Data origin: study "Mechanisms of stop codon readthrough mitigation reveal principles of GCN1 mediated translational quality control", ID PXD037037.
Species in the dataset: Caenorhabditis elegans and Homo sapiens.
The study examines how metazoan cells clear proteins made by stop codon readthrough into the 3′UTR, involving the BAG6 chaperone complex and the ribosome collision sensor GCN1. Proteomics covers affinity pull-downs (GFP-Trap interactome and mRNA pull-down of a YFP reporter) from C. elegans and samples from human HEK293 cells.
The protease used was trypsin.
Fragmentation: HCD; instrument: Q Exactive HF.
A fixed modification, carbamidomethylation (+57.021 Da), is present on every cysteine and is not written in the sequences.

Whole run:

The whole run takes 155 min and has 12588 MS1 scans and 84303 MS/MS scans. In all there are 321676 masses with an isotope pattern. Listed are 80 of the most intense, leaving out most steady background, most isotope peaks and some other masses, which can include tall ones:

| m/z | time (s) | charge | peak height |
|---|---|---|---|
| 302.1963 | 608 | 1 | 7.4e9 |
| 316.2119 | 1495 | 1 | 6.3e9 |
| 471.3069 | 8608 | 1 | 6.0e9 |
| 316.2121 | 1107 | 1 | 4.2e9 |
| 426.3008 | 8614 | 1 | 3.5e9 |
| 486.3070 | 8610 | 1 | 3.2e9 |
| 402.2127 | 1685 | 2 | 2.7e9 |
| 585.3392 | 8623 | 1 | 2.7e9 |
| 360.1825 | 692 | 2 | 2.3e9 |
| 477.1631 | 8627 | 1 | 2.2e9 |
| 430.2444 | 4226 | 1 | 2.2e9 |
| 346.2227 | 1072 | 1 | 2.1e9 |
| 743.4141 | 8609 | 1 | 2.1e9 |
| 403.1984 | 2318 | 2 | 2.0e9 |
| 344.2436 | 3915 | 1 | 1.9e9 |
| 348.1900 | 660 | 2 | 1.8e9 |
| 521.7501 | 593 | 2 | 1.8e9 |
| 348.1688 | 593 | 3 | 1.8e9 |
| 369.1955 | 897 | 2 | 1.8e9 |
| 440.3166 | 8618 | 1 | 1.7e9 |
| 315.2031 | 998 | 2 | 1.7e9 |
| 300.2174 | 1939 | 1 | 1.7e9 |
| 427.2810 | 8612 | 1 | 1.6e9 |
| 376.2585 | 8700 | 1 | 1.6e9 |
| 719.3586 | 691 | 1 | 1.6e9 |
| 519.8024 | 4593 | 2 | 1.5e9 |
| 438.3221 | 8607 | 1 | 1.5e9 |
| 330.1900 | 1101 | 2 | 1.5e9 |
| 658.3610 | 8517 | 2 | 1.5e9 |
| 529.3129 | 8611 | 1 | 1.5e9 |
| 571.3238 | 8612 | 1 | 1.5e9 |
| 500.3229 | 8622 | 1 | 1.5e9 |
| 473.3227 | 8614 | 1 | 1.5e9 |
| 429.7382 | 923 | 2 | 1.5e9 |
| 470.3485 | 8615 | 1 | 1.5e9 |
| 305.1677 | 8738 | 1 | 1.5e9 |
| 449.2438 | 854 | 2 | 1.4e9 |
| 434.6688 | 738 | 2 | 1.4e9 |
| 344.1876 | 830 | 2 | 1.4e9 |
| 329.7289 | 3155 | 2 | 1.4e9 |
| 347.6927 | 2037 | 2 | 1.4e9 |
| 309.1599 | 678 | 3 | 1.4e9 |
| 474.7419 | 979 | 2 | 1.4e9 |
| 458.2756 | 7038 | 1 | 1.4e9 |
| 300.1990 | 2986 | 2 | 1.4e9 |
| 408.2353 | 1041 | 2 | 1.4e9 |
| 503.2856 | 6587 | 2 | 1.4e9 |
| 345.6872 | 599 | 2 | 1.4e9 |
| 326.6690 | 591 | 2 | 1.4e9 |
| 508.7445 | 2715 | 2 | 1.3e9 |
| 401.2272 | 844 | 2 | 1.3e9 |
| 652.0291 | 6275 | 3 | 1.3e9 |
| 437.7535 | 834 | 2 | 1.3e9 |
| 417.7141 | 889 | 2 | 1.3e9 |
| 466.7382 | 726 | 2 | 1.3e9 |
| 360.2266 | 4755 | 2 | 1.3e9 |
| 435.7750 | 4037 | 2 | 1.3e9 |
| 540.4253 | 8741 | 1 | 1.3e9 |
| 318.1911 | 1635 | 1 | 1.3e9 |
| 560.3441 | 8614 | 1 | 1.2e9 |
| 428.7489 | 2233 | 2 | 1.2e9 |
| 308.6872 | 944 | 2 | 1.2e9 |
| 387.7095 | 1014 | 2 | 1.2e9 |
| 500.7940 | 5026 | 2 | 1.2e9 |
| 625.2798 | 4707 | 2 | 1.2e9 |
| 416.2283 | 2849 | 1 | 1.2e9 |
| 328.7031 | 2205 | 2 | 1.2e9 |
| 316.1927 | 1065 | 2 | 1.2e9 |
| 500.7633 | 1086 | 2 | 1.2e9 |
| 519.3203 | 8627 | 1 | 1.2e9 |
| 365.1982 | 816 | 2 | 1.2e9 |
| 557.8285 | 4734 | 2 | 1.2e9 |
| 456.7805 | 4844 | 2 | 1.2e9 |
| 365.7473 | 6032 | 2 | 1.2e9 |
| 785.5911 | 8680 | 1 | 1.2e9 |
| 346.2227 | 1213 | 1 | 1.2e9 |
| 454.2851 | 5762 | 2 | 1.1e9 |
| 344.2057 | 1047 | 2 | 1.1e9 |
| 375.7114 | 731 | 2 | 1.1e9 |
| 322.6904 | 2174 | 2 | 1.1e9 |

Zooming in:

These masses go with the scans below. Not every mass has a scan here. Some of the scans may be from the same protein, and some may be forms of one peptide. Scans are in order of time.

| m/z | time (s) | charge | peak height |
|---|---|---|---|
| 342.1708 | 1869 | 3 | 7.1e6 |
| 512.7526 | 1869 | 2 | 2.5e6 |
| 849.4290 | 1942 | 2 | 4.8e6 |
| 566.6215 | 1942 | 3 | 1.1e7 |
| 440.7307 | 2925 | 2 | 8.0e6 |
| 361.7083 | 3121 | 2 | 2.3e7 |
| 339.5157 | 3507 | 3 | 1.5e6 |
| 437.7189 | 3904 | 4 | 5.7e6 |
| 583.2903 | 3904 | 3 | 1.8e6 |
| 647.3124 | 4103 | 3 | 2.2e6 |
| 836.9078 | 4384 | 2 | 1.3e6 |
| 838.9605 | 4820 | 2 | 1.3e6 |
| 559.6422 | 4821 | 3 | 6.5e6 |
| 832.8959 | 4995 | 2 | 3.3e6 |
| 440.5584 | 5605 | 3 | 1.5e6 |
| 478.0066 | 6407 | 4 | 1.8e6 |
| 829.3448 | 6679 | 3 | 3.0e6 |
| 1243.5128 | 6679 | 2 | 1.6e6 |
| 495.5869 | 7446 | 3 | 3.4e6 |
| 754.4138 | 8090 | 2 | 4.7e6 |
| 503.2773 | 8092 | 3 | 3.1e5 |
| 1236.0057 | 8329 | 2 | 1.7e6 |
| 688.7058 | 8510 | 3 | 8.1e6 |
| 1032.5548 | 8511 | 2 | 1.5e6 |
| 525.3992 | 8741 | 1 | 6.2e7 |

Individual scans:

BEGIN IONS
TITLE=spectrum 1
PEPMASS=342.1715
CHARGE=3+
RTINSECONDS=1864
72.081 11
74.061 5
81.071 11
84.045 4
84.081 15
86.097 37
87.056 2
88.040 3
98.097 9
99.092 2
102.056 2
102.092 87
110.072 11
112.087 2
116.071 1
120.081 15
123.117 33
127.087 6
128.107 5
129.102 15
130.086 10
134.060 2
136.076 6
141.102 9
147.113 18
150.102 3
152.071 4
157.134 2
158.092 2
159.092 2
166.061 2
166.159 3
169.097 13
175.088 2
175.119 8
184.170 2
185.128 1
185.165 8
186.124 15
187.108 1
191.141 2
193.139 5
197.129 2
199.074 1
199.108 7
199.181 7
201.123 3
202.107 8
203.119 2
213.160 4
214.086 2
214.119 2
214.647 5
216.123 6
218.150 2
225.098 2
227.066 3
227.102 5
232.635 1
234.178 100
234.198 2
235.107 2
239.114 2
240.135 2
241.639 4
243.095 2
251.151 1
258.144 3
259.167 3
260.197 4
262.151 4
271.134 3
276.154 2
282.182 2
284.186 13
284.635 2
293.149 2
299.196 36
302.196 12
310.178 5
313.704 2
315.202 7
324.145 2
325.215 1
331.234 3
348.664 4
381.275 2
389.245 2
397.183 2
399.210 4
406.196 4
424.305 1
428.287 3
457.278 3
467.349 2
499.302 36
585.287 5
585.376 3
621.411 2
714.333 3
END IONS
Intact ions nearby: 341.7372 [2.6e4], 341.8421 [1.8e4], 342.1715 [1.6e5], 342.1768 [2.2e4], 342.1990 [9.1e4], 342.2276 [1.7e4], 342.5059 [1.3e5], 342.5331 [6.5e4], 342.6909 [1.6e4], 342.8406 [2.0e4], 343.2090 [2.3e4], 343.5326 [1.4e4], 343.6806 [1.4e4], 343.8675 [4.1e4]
Marked peaks:
- 72.081: immonium V
- 84.045: immonium E-H2O
- 87.056: a1+
- 102.056: immonium E
- 110.072: immonium H
- 112.087: immonium R-NH3
- 158.092: y1-NH3+
- 159.092: immonium W
- 175.119: y1+
- 186.124: a2+
- 214.119: b2+
- 262.151: y2+
- 271.134: y6+++
- 284.635: y4-NH3++
- 293.149: y4++
- 348.664: y5-H2O++
- 399.210: y3+
- 406.196: y6++
- 585.287: y4+
- 714.333: y5+
ID: NVPEWHSR
Conf.: fairly confident, 85%

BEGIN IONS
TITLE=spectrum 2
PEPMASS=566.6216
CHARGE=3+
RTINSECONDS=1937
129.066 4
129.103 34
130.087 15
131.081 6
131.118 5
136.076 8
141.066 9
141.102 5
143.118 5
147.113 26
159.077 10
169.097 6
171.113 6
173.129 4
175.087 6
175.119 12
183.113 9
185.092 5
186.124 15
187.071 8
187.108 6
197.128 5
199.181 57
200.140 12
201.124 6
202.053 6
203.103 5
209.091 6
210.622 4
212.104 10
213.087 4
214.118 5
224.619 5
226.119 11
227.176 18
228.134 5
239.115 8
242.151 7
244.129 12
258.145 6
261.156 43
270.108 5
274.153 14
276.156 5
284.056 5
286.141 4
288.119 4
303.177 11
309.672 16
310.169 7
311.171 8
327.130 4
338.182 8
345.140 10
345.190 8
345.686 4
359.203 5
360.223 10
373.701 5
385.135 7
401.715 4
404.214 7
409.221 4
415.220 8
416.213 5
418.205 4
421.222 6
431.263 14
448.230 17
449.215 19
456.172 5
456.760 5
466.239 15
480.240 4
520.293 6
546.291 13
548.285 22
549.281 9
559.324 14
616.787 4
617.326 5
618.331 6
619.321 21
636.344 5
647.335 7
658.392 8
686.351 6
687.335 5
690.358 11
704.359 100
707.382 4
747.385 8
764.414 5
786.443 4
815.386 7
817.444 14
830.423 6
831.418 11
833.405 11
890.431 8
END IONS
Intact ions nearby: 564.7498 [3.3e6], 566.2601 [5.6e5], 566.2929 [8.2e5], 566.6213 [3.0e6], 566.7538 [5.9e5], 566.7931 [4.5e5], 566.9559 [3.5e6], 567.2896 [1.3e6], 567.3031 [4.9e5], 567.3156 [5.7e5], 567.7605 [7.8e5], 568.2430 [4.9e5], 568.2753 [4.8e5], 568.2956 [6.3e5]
Marked peaks:
- 129.103: y1-H2O+
- 130.087: y1-NH3+
- 147.113: y1+
- 173.129: a2+
- 183.113: b2-H2O+
- 201.124: b2+
- 203.103: y3++
- 258.145: y2-H2O+
- 276.156: y2+
- 409.221: y7++
- 647.335: y5+
- 686.351: y6-H2O+
- 687.335: y6-NH3+
- 704.359: y6+
- 817.444: y7+
ID: SLSLTDDFLGKNEEK selected as M+2
Conf.: confident, 99%

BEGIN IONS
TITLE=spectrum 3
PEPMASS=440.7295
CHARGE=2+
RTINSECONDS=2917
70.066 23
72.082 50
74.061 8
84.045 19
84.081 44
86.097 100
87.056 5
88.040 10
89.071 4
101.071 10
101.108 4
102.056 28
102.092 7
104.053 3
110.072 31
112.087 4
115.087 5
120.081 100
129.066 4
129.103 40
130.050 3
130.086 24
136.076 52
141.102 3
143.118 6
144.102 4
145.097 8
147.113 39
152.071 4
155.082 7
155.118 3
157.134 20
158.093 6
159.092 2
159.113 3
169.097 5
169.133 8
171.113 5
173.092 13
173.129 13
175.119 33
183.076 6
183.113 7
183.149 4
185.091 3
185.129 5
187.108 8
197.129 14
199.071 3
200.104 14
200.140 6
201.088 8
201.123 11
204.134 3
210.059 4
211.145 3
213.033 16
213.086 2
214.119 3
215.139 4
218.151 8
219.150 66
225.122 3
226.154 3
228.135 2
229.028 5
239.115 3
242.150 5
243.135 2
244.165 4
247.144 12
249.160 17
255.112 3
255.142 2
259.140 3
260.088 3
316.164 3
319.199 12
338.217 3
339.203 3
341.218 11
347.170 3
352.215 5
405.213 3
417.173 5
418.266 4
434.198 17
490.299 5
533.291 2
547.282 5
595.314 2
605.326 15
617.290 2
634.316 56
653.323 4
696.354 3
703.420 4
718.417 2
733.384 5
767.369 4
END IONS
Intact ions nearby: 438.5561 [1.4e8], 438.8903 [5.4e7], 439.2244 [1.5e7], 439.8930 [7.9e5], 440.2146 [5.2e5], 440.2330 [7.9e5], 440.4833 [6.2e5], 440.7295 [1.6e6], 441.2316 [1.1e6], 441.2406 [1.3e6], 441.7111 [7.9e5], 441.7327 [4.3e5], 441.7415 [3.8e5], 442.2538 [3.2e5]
Marked peaks:
- 72.082: immonium V
- 86.097: immonium L/I
- 88.040: immonium D
- 112.087: immonium R-NH3
- 120.081: immonium F
- 158.093: y1-NH3+
- 175.119: y1+
- 219.150: a2+
- 247.144: b2+
- 260.088: internal SGD
- 316.164: b3-H2O+
- 347.170: y3+
- 417.173: y4-NH3+
- 434.198: y4+
- 547.282: y5+
- 617.290: y6-NH3+
- 634.316: y6+
- 733.384: y7+
ID: FVSISGDR
Conf.: confident, 99%

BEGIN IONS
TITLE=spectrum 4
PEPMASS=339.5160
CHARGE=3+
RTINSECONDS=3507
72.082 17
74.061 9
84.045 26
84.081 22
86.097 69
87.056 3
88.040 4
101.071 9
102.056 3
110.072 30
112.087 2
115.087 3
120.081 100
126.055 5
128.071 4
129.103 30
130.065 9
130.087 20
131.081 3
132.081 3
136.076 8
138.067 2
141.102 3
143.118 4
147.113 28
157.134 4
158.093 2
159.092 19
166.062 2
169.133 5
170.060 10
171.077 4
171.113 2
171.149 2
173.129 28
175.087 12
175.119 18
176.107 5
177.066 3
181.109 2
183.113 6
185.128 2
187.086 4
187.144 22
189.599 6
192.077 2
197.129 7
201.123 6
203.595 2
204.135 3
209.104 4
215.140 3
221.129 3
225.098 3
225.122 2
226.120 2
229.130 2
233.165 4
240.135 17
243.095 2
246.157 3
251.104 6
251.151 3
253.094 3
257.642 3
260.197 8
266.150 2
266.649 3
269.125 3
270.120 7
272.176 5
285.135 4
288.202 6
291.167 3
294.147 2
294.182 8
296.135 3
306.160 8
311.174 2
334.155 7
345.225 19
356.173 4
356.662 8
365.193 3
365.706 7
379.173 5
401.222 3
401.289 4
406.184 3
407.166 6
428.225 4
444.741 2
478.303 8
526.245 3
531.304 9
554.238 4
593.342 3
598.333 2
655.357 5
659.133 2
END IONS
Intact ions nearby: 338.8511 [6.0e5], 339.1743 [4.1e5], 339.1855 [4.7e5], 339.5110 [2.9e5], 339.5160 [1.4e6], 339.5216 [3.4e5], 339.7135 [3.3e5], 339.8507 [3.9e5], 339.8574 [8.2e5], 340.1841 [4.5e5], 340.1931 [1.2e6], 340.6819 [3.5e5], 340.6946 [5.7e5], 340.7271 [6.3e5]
Marked peaks:
- 74.061: y1++
- 84.045: immonium Q-NH3
- 84.081: immonium K-NH3
- 86.097: immonium L/I
- 101.071: a1+
- 110.072: immonium H
- 120.081: immonium F
- 129.103: y1-H2O+
- 130.087: y1-NH3+
- 147.113: y1+
- 159.092: immonium W
- 203.595: b4-H2O++
- 260.197: y2+
- 269.125: b3-H2O+
- 296.135: internal SAH
- 356.173: internal AHF
- 365.706: y5++
- 379.173: b6++
- 401.222: y6++
- 406.184: b4-H2O+
- 407.166: b4-NH3+
- 444.741: y7++
- 554.238: b5-NH3+
- 593.342: y4+
ID: QSAHFWIK
Conf.: confident, 99%

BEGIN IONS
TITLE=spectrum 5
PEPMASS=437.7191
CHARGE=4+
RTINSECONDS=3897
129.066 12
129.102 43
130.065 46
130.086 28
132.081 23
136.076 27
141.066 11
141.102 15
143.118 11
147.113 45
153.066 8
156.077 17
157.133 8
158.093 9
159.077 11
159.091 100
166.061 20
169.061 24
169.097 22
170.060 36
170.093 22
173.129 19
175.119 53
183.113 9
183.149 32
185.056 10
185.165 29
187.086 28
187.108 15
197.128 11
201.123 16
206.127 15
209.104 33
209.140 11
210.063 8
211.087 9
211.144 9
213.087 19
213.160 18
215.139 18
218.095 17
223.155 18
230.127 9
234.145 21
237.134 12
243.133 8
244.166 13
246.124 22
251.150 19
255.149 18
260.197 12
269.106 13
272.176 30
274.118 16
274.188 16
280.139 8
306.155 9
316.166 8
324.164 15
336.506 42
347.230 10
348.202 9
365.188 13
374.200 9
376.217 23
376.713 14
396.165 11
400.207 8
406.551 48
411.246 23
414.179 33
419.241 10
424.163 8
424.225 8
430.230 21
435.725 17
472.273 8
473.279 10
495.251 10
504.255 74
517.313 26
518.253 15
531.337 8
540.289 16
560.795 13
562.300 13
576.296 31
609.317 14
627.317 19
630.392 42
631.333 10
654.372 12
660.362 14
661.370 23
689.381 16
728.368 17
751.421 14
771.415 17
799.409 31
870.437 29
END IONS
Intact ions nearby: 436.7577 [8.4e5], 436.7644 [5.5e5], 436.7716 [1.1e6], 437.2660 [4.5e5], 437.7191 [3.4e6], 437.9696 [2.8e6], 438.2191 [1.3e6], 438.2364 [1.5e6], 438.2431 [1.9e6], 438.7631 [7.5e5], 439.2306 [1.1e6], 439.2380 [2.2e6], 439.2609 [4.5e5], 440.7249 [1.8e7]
Marked peaks:
- 158.093: y1-NH3+
- 159.077: a2+
- 159.091: immonium W
- 169.061: b2-H2O+
- 175.119: y1+
- 206.127: y3++
- 274.188: y2+
- 280.139: internal HAA
- 336.506: y9+++
- 348.202: internal PLH
- 374.200: y10+++
- 400.207: y7++
- 406.551: y11+++
- 411.246: y3+
- 419.241: internal APLH
- 430.230: y12+++
- 435.725: y8++
- 495.251: y9-H2O++
- 504.255: y9++
- 540.289: y4+
- 560.795: y10++
- 609.317: y11++
- 627.317: y5+
- 728.368: y6+
- 799.409: y7+
- 870.437: y8+
ID: EGSWAPLHAATSEHVR
Conf.: confident, 99%

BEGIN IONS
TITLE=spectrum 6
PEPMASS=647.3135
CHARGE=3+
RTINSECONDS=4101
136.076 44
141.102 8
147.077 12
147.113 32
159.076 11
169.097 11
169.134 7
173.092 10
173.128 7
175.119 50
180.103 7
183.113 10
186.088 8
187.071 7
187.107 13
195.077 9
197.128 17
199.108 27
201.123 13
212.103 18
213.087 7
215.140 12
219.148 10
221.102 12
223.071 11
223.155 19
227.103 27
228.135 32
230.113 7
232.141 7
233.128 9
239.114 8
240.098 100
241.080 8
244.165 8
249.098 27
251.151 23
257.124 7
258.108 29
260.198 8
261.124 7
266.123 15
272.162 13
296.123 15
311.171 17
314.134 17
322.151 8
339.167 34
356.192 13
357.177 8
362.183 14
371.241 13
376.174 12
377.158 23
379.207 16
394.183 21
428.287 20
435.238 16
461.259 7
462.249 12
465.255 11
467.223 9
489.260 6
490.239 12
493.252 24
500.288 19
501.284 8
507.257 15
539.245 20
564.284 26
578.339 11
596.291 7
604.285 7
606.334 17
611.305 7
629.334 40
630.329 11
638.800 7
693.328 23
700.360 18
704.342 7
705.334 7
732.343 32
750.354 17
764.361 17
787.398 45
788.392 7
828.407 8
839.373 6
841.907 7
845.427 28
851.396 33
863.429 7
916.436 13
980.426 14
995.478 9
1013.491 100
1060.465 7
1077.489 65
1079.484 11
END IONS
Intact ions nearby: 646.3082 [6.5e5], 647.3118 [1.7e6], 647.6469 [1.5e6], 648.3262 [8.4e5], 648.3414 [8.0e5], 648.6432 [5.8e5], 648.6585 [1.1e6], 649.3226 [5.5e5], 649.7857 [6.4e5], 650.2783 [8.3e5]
Marked peaks:
- 175.119: y1+
- 230.113: a2+
- 240.098: b2-H2O+
- 241.080: b2-NH3+
- 258.108: b2+
- 296.123: internal PES-H2O
- 314.134: internal PES
- 322.151: y2+
- 339.167: b3-H2O+
- 356.192: internal QVQ
- 357.177: b3+
- 371.241: y3-CH4SO+
- 379.207: internal QHI
- 394.183: internal QQH
- 435.238: y3+
- 467.223: b4-H2O+
- 493.252: internal VQQH
- 539.245: y9++
- 564.284: y4+
- 693.328: y5+
- 700.360: y6-CH4SO+
- 732.343: b6-H2O+
- 750.354: b6+
- 764.361: y6+
- 787.398: y7-CH4SO+
- 841.907: y14++
- 845.427: b7-H2O+
- 851.396: y7+
- 863.429: b7+
- 916.436: y8-CH4SO+
- 980.426: y8+
- 1013.491: y9-CH4SO+
- 1060.465: y9-NH3+
- 1077.489: y9+
ID: EQVQQHIPESAEELM(+15.99)R
Conf.: confident, 99%

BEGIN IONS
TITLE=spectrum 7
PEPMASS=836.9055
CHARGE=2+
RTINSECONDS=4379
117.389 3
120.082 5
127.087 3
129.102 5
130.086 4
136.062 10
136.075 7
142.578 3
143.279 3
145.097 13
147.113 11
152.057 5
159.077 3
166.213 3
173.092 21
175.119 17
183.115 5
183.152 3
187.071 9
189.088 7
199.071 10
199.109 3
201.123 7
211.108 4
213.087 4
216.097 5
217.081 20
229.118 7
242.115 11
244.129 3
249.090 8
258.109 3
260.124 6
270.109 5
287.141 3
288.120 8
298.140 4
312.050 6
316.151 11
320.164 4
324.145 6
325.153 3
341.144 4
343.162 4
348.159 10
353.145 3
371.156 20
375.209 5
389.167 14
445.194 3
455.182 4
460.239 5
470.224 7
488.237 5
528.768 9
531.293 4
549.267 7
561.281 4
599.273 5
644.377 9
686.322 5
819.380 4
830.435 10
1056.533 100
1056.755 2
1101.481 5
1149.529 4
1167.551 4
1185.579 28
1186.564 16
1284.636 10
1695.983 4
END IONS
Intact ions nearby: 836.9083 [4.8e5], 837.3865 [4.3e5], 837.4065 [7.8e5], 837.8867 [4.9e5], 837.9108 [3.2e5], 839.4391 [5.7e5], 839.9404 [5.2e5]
Marked peaks:
- 145.097: a2+
- 159.077: internal AS
- 173.092: b2+
- 175.119: y1+
- 187.071: internal EG
- 189.088: internal SE-CO
- 199.071: internal SE-H2O
- 201.123: internal EV-CO
- 211.108: internal EV-H2O
- 217.081: internal SE
- 229.118: internal EV
- 242.115: b3-H2O+
- 260.124: b3+
- 270.109: internal ASE-H2O
- 287.141: y2-NH3+
- 288.120: internal ASE
- 298.140: internal SEV-H2O
- 316.151: internal SEV
- 371.156: b4-H2O+
- 389.167: b4+
- 445.194: internal SEVE
- 460.239: a5+
- 470.224: b5-H2O+
- 488.237: b5+
- 528.768: y9++
- 531.293: y4+
- 599.273: b6-H2O+
- 644.377: y5+
- 830.435: y7+
- 1056.533: y9+
- 1167.551: y10-H2O+
- 1185.579: y10+
- 1284.636: y11+
ID: TASEVEPEGELQVER
Conf.: confident, 99%

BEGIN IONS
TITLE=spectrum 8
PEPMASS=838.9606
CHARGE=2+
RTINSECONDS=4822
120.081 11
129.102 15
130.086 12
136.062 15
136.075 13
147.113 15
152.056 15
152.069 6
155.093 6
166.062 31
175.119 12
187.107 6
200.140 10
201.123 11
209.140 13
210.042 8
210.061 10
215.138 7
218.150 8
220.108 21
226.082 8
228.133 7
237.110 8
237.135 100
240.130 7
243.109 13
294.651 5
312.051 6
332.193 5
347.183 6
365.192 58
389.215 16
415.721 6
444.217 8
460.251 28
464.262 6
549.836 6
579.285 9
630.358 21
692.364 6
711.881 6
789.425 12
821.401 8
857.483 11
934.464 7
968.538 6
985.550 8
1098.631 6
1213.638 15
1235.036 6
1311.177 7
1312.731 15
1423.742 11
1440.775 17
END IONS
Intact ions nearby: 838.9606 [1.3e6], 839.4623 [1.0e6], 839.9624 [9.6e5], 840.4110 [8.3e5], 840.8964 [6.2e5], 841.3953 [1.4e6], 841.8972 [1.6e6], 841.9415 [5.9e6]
Marked peaks:
- 129.102: y1-H2O+
- 130.086: y1-NH3+
- 147.113: y1+
- 200.140: y2-H2O+
- 201.123: y2-NH3+
- 209.140: a2+
- 218.150: y2+
- 228.133: internal QV
- 237.135: b2+
- 243.109: internal QN
- 332.193: y3+
- 347.183: b3-H2O+
- 365.192: b3+
- 389.215: y4+
- 460.251: y5+
- 464.262: b4+
- 579.285: b5+
- 630.358: y7+
- 692.364: b6+
- 711.881: y14-H2O++
- 789.425: y15++
- 857.483: y9+
- 934.464: b8+
- 985.550: y10+
- 1098.631: y11+
- 1213.638: y12+
- 1312.731: y13+
- 1423.742: y14-NH3+
- 1440.775: y14+
ID: VHQVDIQNIGIAGNAK
Conf.: confident, 99%

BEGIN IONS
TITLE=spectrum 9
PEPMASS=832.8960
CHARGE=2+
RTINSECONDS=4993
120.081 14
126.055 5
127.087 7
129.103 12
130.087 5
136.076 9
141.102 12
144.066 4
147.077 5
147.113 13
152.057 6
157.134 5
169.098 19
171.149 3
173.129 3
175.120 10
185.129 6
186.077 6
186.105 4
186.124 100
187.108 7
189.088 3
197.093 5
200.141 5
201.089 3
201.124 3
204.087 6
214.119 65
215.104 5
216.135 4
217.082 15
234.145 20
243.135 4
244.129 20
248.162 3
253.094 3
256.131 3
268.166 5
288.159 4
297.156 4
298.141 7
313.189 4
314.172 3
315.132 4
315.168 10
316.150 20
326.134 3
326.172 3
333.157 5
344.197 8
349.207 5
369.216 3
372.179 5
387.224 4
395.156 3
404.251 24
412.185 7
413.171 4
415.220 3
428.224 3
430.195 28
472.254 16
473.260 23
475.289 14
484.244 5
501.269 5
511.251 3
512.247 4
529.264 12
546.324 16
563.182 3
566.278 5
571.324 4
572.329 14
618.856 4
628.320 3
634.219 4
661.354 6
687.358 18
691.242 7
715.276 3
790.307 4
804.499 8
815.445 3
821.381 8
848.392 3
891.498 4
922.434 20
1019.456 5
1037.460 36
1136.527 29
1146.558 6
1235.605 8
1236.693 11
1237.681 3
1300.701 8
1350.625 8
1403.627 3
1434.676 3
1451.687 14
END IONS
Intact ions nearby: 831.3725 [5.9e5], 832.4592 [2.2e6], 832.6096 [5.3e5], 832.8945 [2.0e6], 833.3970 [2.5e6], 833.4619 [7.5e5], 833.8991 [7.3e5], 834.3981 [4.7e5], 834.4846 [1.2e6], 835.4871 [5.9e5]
Marked peaks:
- 129.103: y1-H2O+
- 130.087: y1-NH3+
- 147.113: y1+
- 173.129: internal VT-CO
- 186.124: a2+
- 187.108: internal DV-CO
- 189.088: internal TD-CO
- 197.093: b2-NH3+
- 201.124: internal VT
- 214.119: b2+
- 215.104: internal DV
- 216.135: y2-H2O+
- 217.082: internal TD
- 234.145: y2+
- 297.156: b3-H2O+
- 298.141: b3-NH3+
- 313.189: internal AAGI
- 314.172: internal DVV
- 315.132: internal DAAG
- 315.168: b3+
- 316.150: internal VTD
- 387.224: y4-NH3+
- 404.251: y4+
- 412.185: b4-H2O+
- 413.171: b4-NH3+
- 415.220: internal VTDV
- 430.195: b4+
- 475.289: y5+
- 501.269: a5+
- 511.251: b5-H2O+
- 529.264: b5+
- 546.324: y6+
- 661.354: y7+
- 821.381: y8+
- 922.434: y9+
- 1019.456: y10-H2O+
- 1037.460: y10+
- 1136.527: y11+
- 1235.605: y12+
- 1350.625: y13+
- 1451.687: y14+
ID: NVTDVVDTCDAAGISK
Conf.: confident, 99%

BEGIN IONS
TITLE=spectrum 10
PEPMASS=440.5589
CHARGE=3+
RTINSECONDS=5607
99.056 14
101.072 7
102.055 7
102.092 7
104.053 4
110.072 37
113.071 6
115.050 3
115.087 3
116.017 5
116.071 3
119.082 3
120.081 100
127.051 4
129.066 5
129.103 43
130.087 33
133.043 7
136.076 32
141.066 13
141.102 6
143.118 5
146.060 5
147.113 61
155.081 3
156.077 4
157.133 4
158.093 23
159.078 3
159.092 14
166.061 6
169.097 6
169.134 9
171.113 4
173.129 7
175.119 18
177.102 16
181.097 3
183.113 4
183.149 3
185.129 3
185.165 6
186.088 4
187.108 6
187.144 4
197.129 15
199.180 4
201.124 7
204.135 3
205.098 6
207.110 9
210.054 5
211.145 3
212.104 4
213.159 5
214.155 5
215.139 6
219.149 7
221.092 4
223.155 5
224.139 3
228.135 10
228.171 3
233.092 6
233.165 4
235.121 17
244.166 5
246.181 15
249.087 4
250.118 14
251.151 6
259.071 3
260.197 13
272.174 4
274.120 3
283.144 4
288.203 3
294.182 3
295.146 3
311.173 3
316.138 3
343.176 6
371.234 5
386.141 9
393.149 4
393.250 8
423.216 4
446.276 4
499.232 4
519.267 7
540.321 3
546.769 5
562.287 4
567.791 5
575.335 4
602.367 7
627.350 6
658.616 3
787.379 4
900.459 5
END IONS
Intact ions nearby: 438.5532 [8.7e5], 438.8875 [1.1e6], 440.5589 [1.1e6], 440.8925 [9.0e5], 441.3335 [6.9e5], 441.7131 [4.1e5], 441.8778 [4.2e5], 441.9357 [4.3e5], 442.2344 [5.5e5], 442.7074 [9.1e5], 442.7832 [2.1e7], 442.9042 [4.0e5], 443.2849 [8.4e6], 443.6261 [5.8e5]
Marked peaks:
- 110.072: immonium H
- 120.081: immonium F
- 129.103: y1-H2O+
- 130.087: y1-NH3+
- 133.043: immonium C(cam)
- 147.113: y1+
- 158.093: a2+
- 186.088: b2+
- 197.129: y3++
- 228.171: y2-H2O+
- 246.181: y2+
- 283.144: b3+
- 393.250: y3+
- 519.267: y8++
- 540.321: y4+
- 567.791: y9++
- 627.350: y5+
- 787.379: y6+
- 900.459: y7+
ID: NAPHICSFFVK
Conf.: confident, 99%

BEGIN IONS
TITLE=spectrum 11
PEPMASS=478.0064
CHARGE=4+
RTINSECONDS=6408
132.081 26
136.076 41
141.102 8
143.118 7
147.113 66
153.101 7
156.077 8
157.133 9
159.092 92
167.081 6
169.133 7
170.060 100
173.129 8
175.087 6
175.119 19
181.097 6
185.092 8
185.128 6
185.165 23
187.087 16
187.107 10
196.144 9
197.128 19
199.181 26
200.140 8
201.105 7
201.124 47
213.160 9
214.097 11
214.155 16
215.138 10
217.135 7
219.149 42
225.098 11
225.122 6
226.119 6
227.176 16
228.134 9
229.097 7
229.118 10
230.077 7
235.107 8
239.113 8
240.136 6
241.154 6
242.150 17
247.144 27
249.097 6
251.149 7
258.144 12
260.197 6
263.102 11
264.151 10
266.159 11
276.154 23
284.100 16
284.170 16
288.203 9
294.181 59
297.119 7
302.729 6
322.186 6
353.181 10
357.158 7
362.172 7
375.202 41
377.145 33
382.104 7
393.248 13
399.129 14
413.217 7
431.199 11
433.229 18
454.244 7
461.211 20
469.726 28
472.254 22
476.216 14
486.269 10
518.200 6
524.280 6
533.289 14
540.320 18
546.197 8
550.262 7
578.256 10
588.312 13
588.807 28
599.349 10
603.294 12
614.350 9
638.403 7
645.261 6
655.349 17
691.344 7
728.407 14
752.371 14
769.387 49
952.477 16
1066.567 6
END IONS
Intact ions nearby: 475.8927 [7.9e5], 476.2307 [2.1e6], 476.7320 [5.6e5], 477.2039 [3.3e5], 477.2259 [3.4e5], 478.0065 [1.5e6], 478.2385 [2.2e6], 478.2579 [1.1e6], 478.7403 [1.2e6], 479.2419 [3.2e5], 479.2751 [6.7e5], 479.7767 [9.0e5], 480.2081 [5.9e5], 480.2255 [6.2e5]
Marked peaks:
- 147.113: y1+
- 219.149: a2+
- 247.144: b2+
- 266.159: y2-H2O+
- 284.170: y2+
- 357.158: internal QPM
- 375.202: b3+
- 433.229: y7++
- 454.244: b4-H2O+
- 472.254: b4+
- 486.269: y4+
- 524.280: y9-H2O++
- 533.289: y9++
- 588.312: b15+++
- 588.807: y10-NH3++
- 599.349: y5+
- 603.294: b5+
- 952.477: y8+
ID: FVQPMIQISHEITTHK
Conf.: confident, 99%
Likely also present: WNDFVFK (2+), giving y2+ 294.181, y3+ 393.248, y4+ 540.320, y5+ 655.349, y6+ 769.387

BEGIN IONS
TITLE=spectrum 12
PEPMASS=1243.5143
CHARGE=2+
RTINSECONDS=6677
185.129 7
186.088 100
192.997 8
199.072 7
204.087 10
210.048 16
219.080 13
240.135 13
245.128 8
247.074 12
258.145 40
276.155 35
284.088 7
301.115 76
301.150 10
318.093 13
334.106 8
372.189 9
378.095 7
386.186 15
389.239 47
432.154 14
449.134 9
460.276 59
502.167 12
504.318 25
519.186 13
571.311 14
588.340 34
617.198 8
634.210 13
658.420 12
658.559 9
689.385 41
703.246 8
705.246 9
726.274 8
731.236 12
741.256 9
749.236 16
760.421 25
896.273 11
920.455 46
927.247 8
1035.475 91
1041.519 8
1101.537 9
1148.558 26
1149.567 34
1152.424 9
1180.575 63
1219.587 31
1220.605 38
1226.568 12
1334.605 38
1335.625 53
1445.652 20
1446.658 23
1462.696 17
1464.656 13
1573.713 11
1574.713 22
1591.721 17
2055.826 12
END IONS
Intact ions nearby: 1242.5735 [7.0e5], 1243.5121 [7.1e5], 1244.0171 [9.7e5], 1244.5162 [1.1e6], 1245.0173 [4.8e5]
Marked peaks:
- 185.129: internal AI
- 186.088: b2+
- 219.080: internal MS
- 247.074: internal DM
- 258.145: y2-H2O+
- 276.155: y2+
- 284.088: b3-NH3+
- 301.115: b3+
- 301.150: internal ATQ
- 318.093: internal SDD
- 334.106: internal DMS
- 372.189: internal ATQA
- 378.095: internal DDM(+15.99)
- 389.239: y3+
- 432.154: b4+
- 449.134: internal DMSD
- 460.276: y4+
- 502.167: b5-NH3+
- 519.186: b5+
- 571.311: y5-NH3+
- 588.340: y5+
- 617.198: b6-NH3+
- 634.210: b6+
- 689.385: y6+
- 731.236: b7-H2O+
- 749.236: b7+
- 760.421: y7+
- 896.273: b8+
- 920.455: y8+
- 1035.475: y9+
- 1148.558: y10+
- 1149.567: y10+ isotope
- 1219.587: y11+
- 1334.605: y12+
- 1445.652: y13-NH3+
- 1446.658: y13-NH3+ isotope
- 1462.696: y13+
- 1573.713: y14-NH3+
ID: NADMSDDM(+15.99)QQDAIDCATQALEK
Conf.: confident, 99%

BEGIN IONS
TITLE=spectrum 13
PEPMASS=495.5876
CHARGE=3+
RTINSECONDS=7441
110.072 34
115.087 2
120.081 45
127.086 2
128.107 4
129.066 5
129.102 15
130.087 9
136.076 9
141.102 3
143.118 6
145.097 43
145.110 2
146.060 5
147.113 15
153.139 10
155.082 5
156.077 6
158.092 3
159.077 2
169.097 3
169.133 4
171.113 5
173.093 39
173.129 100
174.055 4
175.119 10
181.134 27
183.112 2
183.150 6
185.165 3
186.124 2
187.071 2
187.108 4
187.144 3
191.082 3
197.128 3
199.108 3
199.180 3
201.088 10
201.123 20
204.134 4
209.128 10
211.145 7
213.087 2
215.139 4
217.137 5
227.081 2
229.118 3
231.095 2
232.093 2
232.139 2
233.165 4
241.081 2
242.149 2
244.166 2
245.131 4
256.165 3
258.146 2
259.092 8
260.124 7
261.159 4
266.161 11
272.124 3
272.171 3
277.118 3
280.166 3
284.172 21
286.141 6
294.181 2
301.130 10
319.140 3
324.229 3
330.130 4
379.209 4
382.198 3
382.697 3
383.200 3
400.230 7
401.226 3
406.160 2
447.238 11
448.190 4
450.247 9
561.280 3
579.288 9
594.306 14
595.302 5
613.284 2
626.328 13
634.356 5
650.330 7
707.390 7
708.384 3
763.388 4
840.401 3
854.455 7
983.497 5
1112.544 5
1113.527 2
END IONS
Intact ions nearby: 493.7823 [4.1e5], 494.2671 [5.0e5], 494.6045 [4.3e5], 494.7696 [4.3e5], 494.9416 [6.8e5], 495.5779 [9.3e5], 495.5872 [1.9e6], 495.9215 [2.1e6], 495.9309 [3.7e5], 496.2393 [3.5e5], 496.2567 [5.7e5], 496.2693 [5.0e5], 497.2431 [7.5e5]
Marked peaks:
- 110.072: immonium H
- 120.081: immonium F
- 129.102: y1-H2O+
- 130.087: y1-NH3+
- 136.076: immonium Y
- 147.113: y1+
- 173.129: a2+
- 183.112: b2-H2O+
- 201.123: b2+
- 266.161: y2-H2O+
- 284.172: y2+
- 330.130: internal AEE
- 406.160: internal EEF
- 447.238: y3+
- 561.280: internal LFYH
- 594.306: y4+
- 613.284: b6-H2O+
- 707.390: y5+
- 854.455: y6+
- 983.497: y7+
- 1112.544: y8+
ID: SLTAEEFLFYHK
Conf.: confident, 99%

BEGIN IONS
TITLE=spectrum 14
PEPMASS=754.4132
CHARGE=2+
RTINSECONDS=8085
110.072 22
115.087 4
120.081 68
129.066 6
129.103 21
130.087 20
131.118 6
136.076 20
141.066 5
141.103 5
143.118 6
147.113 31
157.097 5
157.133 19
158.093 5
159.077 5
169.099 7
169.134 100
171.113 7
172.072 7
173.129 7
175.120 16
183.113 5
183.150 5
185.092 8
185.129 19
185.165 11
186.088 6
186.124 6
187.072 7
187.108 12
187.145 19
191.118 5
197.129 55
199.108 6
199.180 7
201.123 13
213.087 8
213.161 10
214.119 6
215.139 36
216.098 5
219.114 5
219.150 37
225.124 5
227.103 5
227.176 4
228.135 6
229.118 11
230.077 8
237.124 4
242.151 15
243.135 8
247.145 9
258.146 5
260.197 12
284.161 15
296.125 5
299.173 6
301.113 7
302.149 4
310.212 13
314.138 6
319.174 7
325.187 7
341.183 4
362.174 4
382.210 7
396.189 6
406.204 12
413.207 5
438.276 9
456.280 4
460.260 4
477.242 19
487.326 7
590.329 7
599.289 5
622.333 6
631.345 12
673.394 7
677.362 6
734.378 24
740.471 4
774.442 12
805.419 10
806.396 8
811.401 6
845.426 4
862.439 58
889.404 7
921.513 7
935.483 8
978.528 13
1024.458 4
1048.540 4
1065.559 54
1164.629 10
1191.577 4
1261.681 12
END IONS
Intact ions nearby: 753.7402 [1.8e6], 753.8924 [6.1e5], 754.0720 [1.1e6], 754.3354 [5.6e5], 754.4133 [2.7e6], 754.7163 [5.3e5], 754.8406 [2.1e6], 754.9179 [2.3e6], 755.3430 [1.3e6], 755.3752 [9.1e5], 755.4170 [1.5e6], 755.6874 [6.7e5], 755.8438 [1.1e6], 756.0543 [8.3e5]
Marked peaks:
- 120.081: immonium F
- 129.103: y1-H2O+
- 130.087: y1-NH3+
- 147.113: y1+
- 219.150: a2+
- 247.145: b2+
- 260.197: y2+
- 284.161: internal PVS
- 301.113: internal GEN
- 341.183: internal PVSG
- 487.326: y4+
- 622.333: y12-H2O++
- 631.345: y12++
- 673.394: y6+
- 774.442: y7+
- 921.513: y8+
- 978.528: y9+
- 1048.540: y10-NH3+
- 1065.559: y10+
- 1164.629: y11+
- 1261.681: y12+
ID: FVPVSGFTGENLIK
Conf.: confident, 99%

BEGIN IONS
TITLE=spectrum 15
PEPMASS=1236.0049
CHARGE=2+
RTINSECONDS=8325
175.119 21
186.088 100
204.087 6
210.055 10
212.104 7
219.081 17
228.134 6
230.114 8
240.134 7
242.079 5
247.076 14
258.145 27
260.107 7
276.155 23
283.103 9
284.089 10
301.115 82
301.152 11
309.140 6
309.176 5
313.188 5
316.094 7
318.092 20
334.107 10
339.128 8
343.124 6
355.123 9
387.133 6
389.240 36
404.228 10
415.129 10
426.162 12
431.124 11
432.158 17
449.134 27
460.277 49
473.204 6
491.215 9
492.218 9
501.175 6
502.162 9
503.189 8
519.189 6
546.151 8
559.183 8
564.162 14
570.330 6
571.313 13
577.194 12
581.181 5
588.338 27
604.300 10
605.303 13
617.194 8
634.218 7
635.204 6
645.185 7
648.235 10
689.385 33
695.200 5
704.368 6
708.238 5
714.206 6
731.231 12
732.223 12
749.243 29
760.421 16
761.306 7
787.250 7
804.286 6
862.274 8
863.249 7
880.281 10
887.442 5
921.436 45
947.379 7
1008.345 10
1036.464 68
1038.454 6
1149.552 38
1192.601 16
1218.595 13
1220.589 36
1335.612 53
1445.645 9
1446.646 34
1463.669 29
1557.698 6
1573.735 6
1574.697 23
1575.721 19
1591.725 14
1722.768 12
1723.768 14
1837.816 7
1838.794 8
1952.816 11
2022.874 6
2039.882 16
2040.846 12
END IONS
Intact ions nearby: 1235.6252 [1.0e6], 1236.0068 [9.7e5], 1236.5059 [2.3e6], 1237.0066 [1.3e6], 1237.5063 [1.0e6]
Marked peaks: none made
ID: none found

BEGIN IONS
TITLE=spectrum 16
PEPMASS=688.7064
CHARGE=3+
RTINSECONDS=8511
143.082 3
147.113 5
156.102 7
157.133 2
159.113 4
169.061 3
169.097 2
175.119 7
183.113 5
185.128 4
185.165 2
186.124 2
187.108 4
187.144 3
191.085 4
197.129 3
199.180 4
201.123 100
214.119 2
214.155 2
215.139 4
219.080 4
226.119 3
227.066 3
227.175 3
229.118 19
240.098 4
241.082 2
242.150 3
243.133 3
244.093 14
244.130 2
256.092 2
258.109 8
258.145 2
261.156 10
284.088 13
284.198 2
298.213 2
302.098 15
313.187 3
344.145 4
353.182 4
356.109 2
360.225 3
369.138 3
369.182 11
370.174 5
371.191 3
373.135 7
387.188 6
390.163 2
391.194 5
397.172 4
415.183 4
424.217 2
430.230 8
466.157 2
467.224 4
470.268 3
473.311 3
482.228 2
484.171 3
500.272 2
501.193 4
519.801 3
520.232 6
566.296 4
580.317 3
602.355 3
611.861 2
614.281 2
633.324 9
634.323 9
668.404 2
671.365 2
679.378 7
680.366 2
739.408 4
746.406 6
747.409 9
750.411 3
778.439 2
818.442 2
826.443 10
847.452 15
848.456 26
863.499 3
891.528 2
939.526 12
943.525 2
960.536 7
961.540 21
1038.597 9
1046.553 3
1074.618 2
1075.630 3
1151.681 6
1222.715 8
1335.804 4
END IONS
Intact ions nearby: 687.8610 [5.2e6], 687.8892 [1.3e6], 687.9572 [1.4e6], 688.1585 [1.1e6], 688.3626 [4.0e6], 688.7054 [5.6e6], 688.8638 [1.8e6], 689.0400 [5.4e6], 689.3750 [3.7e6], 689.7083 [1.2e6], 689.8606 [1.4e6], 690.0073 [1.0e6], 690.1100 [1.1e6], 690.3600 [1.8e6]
Marked peaks:
- 147.113: y1+
- 201.123: a2+
- 229.118: b2+
- 244.130: y2-NH3+
- 261.156: y2+
- 284.198: internal ALV
- 298.213: internal LAL
- 313.187: internal QLA
- 344.145: b3+
- 353.182: internal EQL-H2O
- 360.225: y3+
- 371.191: internal EQL
- 373.135: internal DQE
- 467.224: internal LSHE
- 470.268: y8++
- 473.311: y4+
- 501.193: internal DQEQ
- 519.801: y9++
- 602.355: y5+
- 611.861: y11++
- 668.404: y12++
- 739.408: y6+
- 826.443: y7+
- 939.526: y8+
- 1038.597: y9+
- 1151.681: y10+
- 1222.715: y11+
- 1335.804: y12+
ID: DIDQEQLALVLSHELVNK
Conf.: confident, 99%
Likely also present: EGDILTLLESER (2+), giving y1+ 175.119, b3+ 302.098, y3+ 391.194, b4+ 415.183, y5+ 633.324, y6+ 746.406, y7+ 847.452, y8+ 960.536

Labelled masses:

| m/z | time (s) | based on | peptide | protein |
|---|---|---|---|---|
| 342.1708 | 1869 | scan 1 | NVPEWHSR | WD_REPEATS_REGION domain-containing protein (G5EFD7) |
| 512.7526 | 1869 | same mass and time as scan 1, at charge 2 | NVPEWHSR | WD_REPEATS_REGION domain-containing protein (G5EFD7) |
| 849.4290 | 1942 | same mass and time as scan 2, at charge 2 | SLSLTDDFLGKNEEK selected as M+2 | cup-14 |
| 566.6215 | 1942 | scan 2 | SLSLTDDFLGKNEEK selected as M+2 | cup-14 |
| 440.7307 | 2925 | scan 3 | FVSISGDR | WD_REPEATS_REGION domain-containing protein (G5EFD7) |
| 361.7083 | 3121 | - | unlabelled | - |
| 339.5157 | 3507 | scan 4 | QSAHFWIK | emb-5 |
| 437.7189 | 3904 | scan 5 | EGSWAPLHAATSEHVR | WD_REPEATS_REGION domain-containing protein (G5EFD7) |
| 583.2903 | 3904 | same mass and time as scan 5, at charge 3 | EGSWAPLHAATSEHVR | WD_REPEATS_REGION domain-containing protein (G5EFD7) |
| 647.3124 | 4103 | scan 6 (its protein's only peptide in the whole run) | EQVQQHIPESAEELM(+15.99)R | cpna-1 (rests on one peptide) |
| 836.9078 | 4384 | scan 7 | TASEVEPEGELQVER | cup-14 |
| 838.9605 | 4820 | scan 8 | VHQVDIQNIGIAGNAK | WD_REPEATS_REGION domain-containing protein (G5EFD7) |
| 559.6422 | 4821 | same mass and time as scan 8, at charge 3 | VHQVDIQNIGIAGNAK | WD_REPEATS_REGION domain-containing protein (G5EFD7) |
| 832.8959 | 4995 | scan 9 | NVTDVVDTCDAAGISK | rtcb-1 |
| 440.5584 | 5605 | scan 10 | NAPHICSFFVK | rbm-22 |
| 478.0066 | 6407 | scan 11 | FVQPMIQISHEITTHK | emb-5 |
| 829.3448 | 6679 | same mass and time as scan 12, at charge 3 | NADMSDDM(+15.99)QQDAIDCATQALEK | dlc-1 |
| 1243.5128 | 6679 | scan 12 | NADMSDDM(+15.99)QQDAIDCATQALEK | dlc-1 |
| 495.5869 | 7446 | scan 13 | SLTAEEFLFYHK | emb-5 |
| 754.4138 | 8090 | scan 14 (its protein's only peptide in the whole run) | FVPVSGFTGENLIK | hbs-1 (rests on one peptide) |
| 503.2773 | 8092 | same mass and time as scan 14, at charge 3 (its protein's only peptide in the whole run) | FVPVSGFTGENLIK | hbs-1 (rests on one peptide) |
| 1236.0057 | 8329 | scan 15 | unlabelled | - |
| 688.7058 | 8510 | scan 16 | DIDQEQLALVLSHELVNK | emb-5 |
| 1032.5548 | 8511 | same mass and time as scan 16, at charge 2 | DIDQEQLALVLSHELVNK | emb-5 |
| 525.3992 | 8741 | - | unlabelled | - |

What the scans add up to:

- Scans 1, 3, 5 and 8: 4 peptides of WD_REPEATS_REGION domain-containing protein (CELE_F46C5.9, G5EFD7). These scans cover residues 106-113, 190-205, 327-342 and 408-415 of its 451 residues.
- Scans 2 and 7: 2 peptides of RUN domain-containing protein (cup-14, K8ESM7). These scans cover residues 463-477 and 508-522 of its 955 residues.
- Scans 4, 11, 13 and 16: 4 peptides of Suppressor of Ty 6 homolog (emb-5, P34703). These scans cover residues 582-589, 617-628, 917-934 and 1383-1398 of its 1521 residues.